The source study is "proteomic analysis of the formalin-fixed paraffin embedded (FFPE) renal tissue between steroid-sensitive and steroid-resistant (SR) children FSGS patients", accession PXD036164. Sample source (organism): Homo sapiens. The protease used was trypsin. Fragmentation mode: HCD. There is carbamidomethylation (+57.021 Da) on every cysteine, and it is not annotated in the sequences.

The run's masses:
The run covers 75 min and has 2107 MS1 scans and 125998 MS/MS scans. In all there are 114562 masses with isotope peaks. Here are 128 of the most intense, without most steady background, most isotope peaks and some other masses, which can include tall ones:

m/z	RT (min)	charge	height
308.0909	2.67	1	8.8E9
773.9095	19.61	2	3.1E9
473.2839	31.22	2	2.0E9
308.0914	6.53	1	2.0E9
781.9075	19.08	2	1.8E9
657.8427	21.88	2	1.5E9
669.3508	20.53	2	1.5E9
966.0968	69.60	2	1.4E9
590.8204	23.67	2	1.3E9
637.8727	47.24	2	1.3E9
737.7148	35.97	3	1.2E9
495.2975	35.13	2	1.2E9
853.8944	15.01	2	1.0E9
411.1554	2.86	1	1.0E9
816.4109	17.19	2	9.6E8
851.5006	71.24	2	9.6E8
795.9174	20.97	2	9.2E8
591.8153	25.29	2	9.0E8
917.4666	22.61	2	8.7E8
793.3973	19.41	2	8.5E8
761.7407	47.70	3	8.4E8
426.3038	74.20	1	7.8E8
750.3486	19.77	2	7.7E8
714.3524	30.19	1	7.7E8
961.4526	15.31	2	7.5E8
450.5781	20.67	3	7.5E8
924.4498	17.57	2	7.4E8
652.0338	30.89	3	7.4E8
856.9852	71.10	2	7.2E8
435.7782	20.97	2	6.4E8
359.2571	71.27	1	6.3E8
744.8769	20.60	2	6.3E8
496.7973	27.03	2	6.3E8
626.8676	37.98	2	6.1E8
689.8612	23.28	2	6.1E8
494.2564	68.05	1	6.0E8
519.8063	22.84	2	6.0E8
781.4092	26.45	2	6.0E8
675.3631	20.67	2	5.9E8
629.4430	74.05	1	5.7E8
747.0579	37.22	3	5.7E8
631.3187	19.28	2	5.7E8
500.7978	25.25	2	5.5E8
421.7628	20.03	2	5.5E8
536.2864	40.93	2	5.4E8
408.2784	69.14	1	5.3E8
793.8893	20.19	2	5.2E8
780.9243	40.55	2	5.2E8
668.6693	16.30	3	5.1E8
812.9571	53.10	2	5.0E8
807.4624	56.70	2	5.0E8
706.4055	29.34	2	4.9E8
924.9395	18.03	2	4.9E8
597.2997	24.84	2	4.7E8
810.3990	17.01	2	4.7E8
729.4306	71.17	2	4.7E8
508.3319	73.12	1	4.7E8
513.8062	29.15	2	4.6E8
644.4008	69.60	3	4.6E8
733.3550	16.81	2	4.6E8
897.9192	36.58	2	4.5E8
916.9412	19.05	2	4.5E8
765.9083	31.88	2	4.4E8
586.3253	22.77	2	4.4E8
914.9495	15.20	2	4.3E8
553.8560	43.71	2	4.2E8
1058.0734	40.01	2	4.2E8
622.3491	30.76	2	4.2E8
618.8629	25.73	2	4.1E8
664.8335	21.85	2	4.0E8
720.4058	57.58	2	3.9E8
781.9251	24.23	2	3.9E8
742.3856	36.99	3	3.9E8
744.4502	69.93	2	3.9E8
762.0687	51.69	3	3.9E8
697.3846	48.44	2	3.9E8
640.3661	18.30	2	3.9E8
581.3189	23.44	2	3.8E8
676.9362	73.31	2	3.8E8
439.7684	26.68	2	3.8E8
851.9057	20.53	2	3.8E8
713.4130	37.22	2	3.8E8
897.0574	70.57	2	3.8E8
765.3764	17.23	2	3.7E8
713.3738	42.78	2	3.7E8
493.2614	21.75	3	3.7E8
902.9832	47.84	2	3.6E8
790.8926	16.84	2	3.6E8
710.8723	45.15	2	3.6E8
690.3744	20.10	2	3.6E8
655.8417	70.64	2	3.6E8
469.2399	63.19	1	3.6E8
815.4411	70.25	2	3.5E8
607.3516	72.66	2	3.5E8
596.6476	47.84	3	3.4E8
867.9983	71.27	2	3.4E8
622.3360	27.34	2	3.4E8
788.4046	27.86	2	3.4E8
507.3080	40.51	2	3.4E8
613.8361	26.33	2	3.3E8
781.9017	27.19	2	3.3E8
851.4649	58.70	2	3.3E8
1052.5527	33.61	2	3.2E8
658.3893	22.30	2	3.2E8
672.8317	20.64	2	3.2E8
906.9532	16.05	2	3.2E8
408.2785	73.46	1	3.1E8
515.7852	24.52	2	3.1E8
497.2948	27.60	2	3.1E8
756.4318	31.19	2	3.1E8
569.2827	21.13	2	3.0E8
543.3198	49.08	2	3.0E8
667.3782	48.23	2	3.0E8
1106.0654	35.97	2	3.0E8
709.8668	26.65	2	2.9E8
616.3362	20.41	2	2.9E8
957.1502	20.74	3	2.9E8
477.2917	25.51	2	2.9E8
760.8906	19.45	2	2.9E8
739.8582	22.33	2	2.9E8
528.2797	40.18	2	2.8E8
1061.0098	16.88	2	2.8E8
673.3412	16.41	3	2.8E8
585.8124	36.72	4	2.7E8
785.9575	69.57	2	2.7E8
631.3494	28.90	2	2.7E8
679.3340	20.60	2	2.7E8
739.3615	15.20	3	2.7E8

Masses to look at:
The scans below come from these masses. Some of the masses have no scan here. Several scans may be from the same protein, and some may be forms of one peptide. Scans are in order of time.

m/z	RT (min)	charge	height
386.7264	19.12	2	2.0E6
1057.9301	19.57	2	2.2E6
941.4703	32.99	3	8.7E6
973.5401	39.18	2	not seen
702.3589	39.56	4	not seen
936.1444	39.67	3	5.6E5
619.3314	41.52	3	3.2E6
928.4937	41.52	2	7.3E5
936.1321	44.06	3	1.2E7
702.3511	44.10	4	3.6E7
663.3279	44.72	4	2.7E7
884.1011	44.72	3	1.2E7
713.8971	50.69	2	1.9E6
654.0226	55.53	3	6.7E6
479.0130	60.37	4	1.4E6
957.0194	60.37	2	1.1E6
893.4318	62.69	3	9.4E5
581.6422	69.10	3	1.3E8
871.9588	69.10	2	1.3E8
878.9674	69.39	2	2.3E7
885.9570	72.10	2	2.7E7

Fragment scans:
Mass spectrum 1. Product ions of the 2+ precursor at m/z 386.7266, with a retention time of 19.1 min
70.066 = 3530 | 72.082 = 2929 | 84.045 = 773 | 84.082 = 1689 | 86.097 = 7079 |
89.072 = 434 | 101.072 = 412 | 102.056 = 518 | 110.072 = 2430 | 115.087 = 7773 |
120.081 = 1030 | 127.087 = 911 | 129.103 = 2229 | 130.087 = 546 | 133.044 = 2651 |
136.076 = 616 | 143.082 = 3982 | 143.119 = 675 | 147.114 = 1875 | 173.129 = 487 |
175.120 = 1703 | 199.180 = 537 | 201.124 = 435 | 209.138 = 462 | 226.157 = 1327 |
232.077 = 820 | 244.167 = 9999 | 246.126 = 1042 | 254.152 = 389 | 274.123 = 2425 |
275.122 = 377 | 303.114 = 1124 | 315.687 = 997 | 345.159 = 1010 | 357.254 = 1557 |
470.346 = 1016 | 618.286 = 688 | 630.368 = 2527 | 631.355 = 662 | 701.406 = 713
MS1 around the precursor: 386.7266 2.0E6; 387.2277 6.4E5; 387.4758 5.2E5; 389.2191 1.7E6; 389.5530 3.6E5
Sequence: AACLLPK
Match confidence: confident
Protein: Albumin (ALB, P02768)
Assigned peaks: 70.07 imm. P | 84.08 imm. K-NH3 | 86.10 imm. L/I | 115.09 a2 | 129.10 y1-H2O | 130.09 y1-NH3 | 133.04 imm. C(cam) | 143.08 b2 | 147.11 y1 | 226.16 y2-H2O | 232.08 AC internal | 244.17 y2 | 274.12 CL internal | 275.12 a3 | 303.11 b3 | 315.69 y5^2+ | 345.16 ACL internal | 357.25 y3 | 630.37 y5 | 701.41 y6

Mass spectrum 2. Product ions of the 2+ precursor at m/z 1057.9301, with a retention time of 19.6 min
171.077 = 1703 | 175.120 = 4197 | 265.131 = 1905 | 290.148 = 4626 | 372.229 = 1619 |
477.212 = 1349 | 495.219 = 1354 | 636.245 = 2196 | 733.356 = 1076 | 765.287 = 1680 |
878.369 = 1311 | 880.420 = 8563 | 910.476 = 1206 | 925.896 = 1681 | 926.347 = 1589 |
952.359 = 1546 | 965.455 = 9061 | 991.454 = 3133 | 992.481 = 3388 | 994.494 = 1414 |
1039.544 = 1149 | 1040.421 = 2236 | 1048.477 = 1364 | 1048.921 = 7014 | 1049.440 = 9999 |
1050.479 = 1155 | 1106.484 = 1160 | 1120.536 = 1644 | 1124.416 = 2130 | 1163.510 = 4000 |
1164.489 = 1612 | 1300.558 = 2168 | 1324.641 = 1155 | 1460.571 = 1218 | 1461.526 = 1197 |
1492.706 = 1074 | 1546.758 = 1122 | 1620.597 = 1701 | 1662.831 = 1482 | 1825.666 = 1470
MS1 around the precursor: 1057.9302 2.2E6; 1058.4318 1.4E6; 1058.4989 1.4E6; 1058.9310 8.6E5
Sequence: [+27.9949]-VHTECCHGDLLECADDR
Match confidence: fairly confident
Protein: Albumin (ALB, P02768)
Assigned peaks: 175.12 y1 | 265.13 b2 | 290.15 y2 | 477.21 b4-H2O | 495.22 b4 | 636.25 y5 | 765.29 y6 | 878.37 y7 | 952.36 b7 | 991.45 y8 | 1048.92 prec-H2O^2+ | 1106.48 y9 | 1163.51 y10 | 1300.56 y11 | 1460.57 y12 | 1620.60 y13

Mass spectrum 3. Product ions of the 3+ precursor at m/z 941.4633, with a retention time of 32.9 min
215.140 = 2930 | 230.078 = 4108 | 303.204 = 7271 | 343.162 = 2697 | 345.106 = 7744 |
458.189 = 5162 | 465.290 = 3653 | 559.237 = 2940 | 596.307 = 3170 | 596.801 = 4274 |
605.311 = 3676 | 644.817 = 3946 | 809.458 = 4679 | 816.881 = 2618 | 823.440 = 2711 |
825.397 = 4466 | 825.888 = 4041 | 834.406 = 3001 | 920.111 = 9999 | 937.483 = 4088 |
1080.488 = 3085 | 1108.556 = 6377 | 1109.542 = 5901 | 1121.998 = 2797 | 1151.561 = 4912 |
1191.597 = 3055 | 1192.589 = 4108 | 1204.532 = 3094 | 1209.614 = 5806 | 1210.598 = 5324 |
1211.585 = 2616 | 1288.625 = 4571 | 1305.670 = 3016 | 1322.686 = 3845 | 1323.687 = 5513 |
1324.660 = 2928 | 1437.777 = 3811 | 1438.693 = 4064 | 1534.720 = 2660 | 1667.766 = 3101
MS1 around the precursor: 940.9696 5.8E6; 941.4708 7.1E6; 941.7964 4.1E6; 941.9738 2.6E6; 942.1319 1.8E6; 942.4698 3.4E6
Sequence: LVRPEVDVM[+15.9949]CTAFHDNEETFLK[+27.9949]K
Match confidence: doubtful
Alternatives: LVRPEVDVM[+15.9949]CTAFHDNEETFLKK[+27.9949] - doubtful
The fragments leave the site open.
Protein: Albumin (ALB, P02768), if the peptide is right
Assigned peaks (best match): 303.20 y2 | 644.82 y10^2+ | 809.46 b7 | 1122.00 b19-NH3^2+ | 1151.56 y9 | 1288.63 y10 | 1323.69 b12-CH4SO

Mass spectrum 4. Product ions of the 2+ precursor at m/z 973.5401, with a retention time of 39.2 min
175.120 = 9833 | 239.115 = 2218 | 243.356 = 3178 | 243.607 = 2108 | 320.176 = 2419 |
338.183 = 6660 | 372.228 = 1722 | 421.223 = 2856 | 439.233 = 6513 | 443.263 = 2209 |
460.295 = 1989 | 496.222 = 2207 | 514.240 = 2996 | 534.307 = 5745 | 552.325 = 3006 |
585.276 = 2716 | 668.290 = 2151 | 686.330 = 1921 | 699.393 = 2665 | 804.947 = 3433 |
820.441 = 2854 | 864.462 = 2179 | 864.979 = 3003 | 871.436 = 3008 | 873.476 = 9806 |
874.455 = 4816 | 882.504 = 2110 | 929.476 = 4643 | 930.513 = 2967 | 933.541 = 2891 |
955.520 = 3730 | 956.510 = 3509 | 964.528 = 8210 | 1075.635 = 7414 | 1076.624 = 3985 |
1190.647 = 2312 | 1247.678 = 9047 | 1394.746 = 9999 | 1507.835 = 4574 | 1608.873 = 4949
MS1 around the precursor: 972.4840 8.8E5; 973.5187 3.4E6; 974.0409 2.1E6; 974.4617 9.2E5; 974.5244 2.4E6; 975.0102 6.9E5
Sequence: SLHTLFGDK[+14.0157]LCTVATLR
Match confidence: fairly confident
Protein: Albumin (ALB, P02768)
Assigned peaks: 175.12 y1 | 239.12 HT internal | 320.18 b3-H2O | 338.18 b3 | 372.23 y3-NH3 | 421.22 b4-H2O | 439.23 b4 | 443.26 y4-NH3 | 460.30 y4 | 534.31 b5-H2O | 699.39 b6 | 804.95 y14^2+ | 820.44 y7 | 864.46 y15-H2O^2+ | 871.44 b8 | 873.48 y15^2+ | 964.53 prec-H2O^2+ | 1075.64 y9 | 1190.65 y10 | 1247.68 y11 | 1394.75 y12 | 1507.84 y13 | 1608.87 y14

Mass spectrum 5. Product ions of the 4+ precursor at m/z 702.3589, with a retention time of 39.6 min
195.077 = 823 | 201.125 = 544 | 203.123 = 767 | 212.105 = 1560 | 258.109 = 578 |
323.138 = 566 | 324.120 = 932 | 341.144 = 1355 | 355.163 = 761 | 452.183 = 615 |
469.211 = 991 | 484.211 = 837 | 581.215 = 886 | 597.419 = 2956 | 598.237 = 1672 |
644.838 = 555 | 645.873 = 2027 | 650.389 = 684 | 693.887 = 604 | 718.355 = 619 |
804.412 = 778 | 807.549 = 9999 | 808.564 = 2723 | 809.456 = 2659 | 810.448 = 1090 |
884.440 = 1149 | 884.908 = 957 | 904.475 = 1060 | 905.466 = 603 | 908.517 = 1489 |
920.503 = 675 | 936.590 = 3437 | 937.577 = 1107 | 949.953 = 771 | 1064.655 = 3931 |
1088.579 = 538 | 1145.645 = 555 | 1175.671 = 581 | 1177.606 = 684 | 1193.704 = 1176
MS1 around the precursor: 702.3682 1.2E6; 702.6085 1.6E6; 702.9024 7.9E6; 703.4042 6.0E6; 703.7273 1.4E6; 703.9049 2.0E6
Sequence: not identified

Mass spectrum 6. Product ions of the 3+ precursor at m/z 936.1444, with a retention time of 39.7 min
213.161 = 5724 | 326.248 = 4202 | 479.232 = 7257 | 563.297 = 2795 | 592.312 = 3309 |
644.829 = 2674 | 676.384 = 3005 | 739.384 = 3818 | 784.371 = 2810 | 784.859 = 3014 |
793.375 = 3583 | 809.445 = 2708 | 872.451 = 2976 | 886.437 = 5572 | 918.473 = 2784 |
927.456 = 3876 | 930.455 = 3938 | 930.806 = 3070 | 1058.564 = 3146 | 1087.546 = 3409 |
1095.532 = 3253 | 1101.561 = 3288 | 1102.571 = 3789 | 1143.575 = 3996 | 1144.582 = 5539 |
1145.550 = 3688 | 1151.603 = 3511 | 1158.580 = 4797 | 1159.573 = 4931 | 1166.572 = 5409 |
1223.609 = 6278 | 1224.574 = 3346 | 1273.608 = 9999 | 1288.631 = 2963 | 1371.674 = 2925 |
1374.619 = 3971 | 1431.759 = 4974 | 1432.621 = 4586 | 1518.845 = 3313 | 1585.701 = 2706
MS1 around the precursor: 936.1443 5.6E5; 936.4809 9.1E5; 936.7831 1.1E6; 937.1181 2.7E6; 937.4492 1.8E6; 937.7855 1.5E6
Sequence: unknown

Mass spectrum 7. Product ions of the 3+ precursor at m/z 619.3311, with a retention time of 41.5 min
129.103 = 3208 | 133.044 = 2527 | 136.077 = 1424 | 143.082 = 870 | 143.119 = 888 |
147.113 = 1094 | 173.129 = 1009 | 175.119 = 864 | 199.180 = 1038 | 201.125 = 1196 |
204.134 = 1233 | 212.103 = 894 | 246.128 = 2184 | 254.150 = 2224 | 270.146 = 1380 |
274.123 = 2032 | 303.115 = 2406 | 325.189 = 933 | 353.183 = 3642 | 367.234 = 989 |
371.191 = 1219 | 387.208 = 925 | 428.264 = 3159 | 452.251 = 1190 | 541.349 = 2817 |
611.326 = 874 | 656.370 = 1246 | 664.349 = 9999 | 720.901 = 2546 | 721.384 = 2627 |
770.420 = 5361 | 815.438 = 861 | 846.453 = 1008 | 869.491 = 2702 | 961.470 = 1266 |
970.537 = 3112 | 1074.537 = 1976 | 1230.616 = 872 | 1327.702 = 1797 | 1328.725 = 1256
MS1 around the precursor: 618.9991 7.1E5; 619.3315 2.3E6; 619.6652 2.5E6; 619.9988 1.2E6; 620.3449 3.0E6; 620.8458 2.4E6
Relative to scan 1, the neutral mass is about 1083.53 Da heavier. Recurring here: scan 1's b2, b3 and y1. Shifted by that mass: that scan's y2 to 1327.70 (y11 here).
Sequence: AACLLPK[+27.9949]LDELRDEGK
Match confidence: fairly confident
Protein: Albumin (ALB, P02768)
Assigned peaks: 129.10 y1-H2O | 133.04 imm. C(cam) | 143.08 b2 | 147.11 y1 | 204.13 y2 | 303.12 b3 | 367.23 LPK[+27.9949] internal | 387.21 CLL internal | 664.35 y11^2+ | 720.90 y12^2+ | 961.47 y8 | 1074.54 y9 | 1230.62 y10 | 1327.70 y11

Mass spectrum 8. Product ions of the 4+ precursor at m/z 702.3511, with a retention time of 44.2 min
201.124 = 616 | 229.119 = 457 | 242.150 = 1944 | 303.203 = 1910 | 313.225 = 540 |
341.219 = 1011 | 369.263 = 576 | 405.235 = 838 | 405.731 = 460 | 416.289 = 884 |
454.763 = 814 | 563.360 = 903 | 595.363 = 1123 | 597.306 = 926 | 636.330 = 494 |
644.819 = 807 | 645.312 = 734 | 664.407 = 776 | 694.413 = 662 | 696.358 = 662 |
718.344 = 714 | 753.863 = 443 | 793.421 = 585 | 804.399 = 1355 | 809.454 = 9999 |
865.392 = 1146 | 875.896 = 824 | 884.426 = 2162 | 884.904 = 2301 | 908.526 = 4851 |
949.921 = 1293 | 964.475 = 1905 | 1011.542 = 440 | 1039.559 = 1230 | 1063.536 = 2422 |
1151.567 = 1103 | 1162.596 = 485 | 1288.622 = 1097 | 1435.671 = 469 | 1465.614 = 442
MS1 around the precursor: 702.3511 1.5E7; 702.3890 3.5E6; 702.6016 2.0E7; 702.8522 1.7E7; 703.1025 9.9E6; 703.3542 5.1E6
Sequence: LVRPEVDVMCTAFHDNEETFLK[+27.9949]K
Match confidence: fairly confident
Protein: Albumin (ALB, P02768)
Assigned peaks: 201.12 EV-CO internal | 229.12 EV internal | 303.20 y2 | 369.26 b3 | 405.24 b7^2+ | 416.29 y3 | 454.76 b8^2+ | 563.36 y4 | 595.36 b5 | 644.82 y10^2+ | 664.41 y5 | 694.41 b6 | 718.34 y11^2+ | 753.86 y12^2+ | 804.40 y13^2+ | 809.45 b7 | 865.39 y21^3+ | 875.90 y14-NH3^2+ | 908.53 b8 | 949.92 y15^2+ | 1039.56 b9 | 1151.57 y9 | 1288.62 y10 | 1435.67 y11

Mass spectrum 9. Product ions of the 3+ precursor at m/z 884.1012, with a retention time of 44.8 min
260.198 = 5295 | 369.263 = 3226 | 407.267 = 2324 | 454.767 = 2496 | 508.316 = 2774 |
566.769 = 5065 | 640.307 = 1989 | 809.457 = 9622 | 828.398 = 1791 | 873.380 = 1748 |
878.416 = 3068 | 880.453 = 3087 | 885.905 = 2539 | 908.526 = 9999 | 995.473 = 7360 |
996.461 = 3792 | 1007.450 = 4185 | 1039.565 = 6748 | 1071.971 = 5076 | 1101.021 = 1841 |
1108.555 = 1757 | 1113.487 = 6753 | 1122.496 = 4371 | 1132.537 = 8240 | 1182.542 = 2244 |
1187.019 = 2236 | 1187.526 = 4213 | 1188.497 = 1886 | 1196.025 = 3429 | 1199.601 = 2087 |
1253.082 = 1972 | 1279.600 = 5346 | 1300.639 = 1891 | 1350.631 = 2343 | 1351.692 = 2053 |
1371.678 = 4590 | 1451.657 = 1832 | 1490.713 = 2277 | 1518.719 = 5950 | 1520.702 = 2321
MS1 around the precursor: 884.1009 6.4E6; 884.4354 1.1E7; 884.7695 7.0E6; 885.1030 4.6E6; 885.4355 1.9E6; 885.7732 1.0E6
Compared with scan 8, this peptide measures about 156.09 Da lighter. The peaks in common include that scan's b3, b7, b8, b8^2+ and b9. Moved by the same mass: scan 8's y3 to 260.20 (y2 here), y4 to 407.27 (y3 here), y5 to 508.32 (y4 here), y9 to 995.47 (y8 here), y10 to 1132.54 (y9 here).
Sequence: LVRPEVDVMCTAFHDNEETFLK
Match confidence: confident
Protein: Albumin (ALB, P02768)
Assigned peaks: 260.20 y2 | 369.26 b3 | 407.27 y3 | 454.77 b8^2+ | 508.32 y4 | 566.77 y9^2+ | 640.31 y10^2+ | 809.46 b7 | 828.40 b14^2+ | 878.42 prec-NH3^3+ | 880.45 y7 | 885.91 b15^2+ | 908.53 b8 | 995.47 y8 | 1007.45 b17^2+ | 1039.57 b9 | 1071.97 b18^2+ | 1113.49 b19-H2O^2+ | 1122.50 b19^2+ | 1132.54 y9 | 1182.54 b10-NH3 | 1187.02 b20-H2O^2+ | 1187.53 b20-NH3^2+ | 1196.03 b20^2+ | 1199.60 b10 | 1279.60 y10 | 1300.64 b11 | 1350.63 y11 | 1371.68 b12 | 1451.66 y12 | 1518.72 b13

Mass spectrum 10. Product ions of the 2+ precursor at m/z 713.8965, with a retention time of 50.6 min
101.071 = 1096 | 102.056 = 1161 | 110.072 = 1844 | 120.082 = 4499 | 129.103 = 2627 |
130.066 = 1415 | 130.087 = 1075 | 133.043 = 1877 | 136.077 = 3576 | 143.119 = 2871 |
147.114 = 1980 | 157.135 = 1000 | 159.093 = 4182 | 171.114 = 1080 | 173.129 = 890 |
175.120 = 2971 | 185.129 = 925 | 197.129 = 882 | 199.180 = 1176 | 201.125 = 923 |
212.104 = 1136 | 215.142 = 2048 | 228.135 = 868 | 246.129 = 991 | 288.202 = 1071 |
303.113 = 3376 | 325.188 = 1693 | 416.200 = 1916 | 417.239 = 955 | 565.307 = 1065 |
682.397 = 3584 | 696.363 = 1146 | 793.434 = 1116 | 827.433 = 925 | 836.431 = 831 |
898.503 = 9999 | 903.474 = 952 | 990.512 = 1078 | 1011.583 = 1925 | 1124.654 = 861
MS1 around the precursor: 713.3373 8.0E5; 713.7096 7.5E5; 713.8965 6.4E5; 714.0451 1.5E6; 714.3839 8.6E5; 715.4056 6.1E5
Against scan 1, this peptide measures about 654.34 Da heavier. Recurring here: that scan's b3. Moved by the same mass: scan 1's y2 to 898.50 (y7 here), y3 to 1011.58 (y8 here).
Sequence: AACLLPK[+27.9949]LDELR
Match confidence: fairly confident
Protein: Albumin (ALB, P02768)
Assigned peaks: 102.06 imm. E | 133.04 imm. C(cam) | 175.12 y1 | 288.20 y2 | 303.11 b3 | 416.20 b4 | 417.24 y3 | 898.50 y7 | 1011.58 y8 | 1124.65 y9

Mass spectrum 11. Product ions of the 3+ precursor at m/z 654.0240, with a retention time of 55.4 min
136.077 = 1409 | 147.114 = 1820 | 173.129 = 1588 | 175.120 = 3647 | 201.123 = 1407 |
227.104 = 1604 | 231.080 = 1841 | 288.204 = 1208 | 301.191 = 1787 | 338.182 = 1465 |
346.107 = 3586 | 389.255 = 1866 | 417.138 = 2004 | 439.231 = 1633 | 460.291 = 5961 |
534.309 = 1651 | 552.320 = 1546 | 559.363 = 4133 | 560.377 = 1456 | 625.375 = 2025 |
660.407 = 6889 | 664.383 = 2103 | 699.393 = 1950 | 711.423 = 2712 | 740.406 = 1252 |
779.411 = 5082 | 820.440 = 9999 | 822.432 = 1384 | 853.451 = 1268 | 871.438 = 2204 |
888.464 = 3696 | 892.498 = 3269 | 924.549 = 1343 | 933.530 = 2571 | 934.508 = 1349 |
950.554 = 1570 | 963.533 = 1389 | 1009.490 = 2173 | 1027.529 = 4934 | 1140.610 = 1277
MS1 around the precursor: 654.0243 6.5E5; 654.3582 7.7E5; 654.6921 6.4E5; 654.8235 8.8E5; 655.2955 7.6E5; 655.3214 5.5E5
Against scan 4, this peptide measures about 13.98 Da heavier. Recurring here: scan 4's b3, b4, b6, b8, y1, y4 and y7.
Sequence: SLHTLFGDK[+27.9949]LCTVATLR
Match confidence: fairly confident
Protein: Albumin (ALB, P02768)
Assigned peaks: 173.13 a2 | 175.12 y1 | 201.12 b2 | 288.20 y2 | 338.18 b3 | 389.26 y3 | 439.23 b4 | 460.29 y4 | 534.31 b5-H2O | 552.32 b5 | 559.36 y5 | 660.41 y6 | 699.39 b6 | 820.44 y7 | 871.44 b8 | 933.53 y8 | 1027.53 b9 | 1140.61 b10

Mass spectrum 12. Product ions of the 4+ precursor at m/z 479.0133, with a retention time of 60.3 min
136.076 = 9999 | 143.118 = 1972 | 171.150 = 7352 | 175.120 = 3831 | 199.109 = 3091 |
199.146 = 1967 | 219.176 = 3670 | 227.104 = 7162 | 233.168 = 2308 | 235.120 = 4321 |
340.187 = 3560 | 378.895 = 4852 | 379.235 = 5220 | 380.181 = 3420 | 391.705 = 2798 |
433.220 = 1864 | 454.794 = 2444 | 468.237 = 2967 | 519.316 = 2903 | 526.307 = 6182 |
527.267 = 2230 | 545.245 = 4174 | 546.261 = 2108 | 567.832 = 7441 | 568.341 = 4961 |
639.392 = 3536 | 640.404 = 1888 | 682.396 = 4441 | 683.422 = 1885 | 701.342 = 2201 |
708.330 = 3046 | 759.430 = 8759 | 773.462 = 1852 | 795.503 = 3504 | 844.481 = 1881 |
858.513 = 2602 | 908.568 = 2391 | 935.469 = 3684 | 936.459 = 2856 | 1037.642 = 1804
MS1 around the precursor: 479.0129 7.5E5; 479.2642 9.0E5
Sequence: HPYFYAPELLFFAK[+14.0157]R
Match confidence: fairly confident
Protein: Albumin (ALB, P02768)
Assigned peaks: 136.08 imm. Y | 175.12 y1 | 235.12 b2 | 340.19 PEL internal | 378.90 y9^3+ | 454.79 y7^2+ | 519.32 y8^2+ | 545.25 b4 | 567.83 y9^2+ | 682.40 y5 | 795.50 y6 | 908.57 y7

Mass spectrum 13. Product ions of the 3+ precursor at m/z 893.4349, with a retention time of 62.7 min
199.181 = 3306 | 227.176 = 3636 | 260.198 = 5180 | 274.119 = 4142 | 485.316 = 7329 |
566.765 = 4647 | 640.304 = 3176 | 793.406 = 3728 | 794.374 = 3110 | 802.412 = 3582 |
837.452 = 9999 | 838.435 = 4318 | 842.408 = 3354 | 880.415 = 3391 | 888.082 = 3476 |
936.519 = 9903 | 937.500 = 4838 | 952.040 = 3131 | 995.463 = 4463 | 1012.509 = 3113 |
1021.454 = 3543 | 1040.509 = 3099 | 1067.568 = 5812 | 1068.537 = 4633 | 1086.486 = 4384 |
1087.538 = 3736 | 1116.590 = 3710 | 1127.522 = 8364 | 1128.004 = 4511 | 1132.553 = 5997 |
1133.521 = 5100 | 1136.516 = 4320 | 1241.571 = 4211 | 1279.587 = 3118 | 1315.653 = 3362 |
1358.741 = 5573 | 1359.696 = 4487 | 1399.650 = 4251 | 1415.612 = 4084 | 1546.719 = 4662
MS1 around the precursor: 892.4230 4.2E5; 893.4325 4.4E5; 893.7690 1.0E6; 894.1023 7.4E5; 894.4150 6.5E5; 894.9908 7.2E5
Sequence: no peptide assigned

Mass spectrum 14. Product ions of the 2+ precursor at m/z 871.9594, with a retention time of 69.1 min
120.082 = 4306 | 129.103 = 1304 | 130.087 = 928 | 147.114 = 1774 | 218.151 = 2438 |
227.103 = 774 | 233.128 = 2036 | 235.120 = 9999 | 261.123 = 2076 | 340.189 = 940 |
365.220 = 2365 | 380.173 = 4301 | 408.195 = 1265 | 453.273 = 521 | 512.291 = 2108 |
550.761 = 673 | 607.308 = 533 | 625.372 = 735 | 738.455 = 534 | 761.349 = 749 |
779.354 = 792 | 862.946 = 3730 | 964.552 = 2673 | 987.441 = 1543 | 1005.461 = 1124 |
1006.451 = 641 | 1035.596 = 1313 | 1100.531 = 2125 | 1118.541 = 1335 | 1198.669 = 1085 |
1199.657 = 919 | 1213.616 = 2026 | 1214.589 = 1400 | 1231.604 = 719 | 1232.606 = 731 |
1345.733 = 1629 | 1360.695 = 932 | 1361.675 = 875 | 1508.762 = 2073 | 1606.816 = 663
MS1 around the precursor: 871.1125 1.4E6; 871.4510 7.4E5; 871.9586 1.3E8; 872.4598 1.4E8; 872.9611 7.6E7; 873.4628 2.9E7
Relative to scan 12, the neutral mass is about 170.12 Da lighter. Recurring here: scan 12's b2. Shifted by that mass: scan 12's y6 to 625.37 (y5 here), y7 to 738.46 (y6 here).
Sequence: HPYFYAPELLFFAK
Match confidence: confident
Protein: Albumin (ALB, P02768)
Assigned peaks: 120.08 imm. F | 129.10 y1-H2O | 130.09 y1-NH3 | 147.11 y1 | 218.15 y2 | 227.10 PE internal | 233.13 PY-CO internal | 235.12 b2 | 261.12 PY internal | 340.19 PEL internal | 365.22 y3 | 380.17 b3-H2O | 408.20 PYF internal | 453.27 PELL internal | 512.29 y4 | 550.76 b9-H2O^2+ | 607.31 b10-H2O^2+ | 625.37 y5 | 738.46 y6 | 761.35 b6-H2O | 779.35 b6 | 862.95 prec-H2O^2+ | 964.55 y8 | 987.44 b8-H2O | 1005.46 b8 | 1035.60 y9 | 1100.53 b9-H2O | 1118.54 b9 | 1198.67 y10 | 1213.62 b10-H2O | 1231.60 b10 | 1232.61 b10 M+1 | 1345.73 y11 | 1360.70 b11-H2O | 1508.76 y12

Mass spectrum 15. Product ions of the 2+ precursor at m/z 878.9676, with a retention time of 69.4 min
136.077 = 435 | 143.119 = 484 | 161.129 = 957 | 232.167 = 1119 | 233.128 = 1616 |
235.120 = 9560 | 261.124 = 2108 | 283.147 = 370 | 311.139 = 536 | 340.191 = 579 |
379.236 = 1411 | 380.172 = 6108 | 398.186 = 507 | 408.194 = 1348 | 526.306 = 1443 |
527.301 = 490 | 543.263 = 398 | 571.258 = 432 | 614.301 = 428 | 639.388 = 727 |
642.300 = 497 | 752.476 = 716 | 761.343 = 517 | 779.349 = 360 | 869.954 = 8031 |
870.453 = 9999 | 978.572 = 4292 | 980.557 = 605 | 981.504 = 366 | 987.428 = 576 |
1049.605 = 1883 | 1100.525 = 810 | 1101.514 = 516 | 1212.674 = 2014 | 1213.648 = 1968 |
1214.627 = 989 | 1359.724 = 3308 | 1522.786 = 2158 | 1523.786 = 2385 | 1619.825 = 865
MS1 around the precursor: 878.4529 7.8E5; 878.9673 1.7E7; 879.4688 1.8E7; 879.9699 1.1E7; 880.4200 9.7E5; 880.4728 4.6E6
Sequence: none found

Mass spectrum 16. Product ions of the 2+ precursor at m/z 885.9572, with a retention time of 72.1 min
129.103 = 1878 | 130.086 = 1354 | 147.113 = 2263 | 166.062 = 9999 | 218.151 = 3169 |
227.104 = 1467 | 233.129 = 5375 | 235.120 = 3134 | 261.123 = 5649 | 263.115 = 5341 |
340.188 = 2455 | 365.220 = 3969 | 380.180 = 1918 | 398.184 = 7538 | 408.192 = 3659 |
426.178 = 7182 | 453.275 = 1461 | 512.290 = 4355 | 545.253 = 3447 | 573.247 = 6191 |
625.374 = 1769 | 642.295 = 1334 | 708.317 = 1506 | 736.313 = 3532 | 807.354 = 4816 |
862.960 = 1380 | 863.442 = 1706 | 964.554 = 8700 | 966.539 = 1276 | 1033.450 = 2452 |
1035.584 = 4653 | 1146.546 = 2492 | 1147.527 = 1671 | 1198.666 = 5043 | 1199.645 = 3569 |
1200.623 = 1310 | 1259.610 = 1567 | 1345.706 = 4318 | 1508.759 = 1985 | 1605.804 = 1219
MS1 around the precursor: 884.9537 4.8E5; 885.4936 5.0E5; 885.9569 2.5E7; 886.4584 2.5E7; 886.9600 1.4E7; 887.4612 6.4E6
Relative to scan 14, the neutral mass is about 28.00 Da heavier. Shared peaks include that scan's y1, y2, y3, y4, y5, y8, y9 and y10. Moved by the same mass: that scan's b2 to 263.12, b6 to 807.35, b8 to 1033.45, b10 to 1259.61.
Sequence: [+27.9949]-HPYFYAPELLFFAK
Match confidence: leaning
Protein: Albumin (ALB, P02768), if the peptide is right
Assigned peaks: 129.10 y1-H2O | 130.09 y1-NH3 | 147.11 y1 | 166.06 b1 | 218.15 y2 | 227.10 PE internal | 233.13 PY-CO internal | 235.12 a2 | 261.12 PY internal | 263.12 b2 | 340.19 PEL internal | 365.22 y3 | 398.18 a3 | 408.19 PYF internal | 426.18 b3 | 453.28 PELL internal | 512.29 y4 | 545.25 a4 | 573.25 b4 | 625.37 y5 | 642.30 PYFYA internal | 708.32 a5 | 736.31 b5 | 807.35 b6 | 964.55 y8 | 1033.45 b8 | 1035.58 y9 | 1198.67 y10 | 1259.61 b10

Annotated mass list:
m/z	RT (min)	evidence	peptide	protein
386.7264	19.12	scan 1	AACLLPK	ALB
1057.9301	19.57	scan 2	[+27.9949]-VHTECCHGDLLECADDR	ALB
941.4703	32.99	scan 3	LVRPEVDVM[+15.9949]CTAFHDNEETFLK[+27.9949]K (only a guess)	ALB, if the peptide is right
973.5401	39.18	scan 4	SLHTLFGDK[+14.0157]LCTVATLR	ALB
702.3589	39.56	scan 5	unlabelled	-
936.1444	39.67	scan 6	unlabelled	-
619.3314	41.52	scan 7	AACLLPK[+27.9949]LDELRDEGK	ALB
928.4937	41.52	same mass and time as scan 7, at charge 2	AACLLPK[+27.9949]LDELRDEGK	ALB
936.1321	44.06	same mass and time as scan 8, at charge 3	LVRPEVDVMCTAFHDNEETFLK[+27.9949]K	ALB
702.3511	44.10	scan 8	LVRPEVDVMCTAFHDNEETFLK[+27.9949]K	ALB
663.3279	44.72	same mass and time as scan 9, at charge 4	LVRPEVDVMCTAFHDNEETFLK	ALB
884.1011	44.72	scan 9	LVRPEVDVMCTAFHDNEETFLK	ALB
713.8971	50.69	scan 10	AACLLPK[+27.9949]LDELR	ALB
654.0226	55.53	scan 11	SLHTLFGDK[+27.9949]LCTVATLR	ALB
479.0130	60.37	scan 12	HPYFYAPELLFFAK[+14.0157]R	ALB
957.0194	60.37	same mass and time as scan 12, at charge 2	HPYFYAPELLFFAK[+14.0157]R	ALB
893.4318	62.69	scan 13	unlabelled	-
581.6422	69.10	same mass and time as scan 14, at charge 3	HPYFYAPELLFFAK	ALB
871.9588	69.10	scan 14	HPYFYAPELLFFAK	ALB
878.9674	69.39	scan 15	unlabelled	-
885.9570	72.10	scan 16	[+27.9949]-HPYFYAPELLFFAK (uncertain)	ALB, if the peptide is right

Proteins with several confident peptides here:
- Scans 1, 2, 4, 7, 8, 9, 10, 11, 12 and 14: 9 peptides of Albumin (ALB, P02768). These scans cover residues 89-105, 139-161, 170-184, 199-214 and 265-281 of its 609 residues. Scans 3 and 16 may belong here too.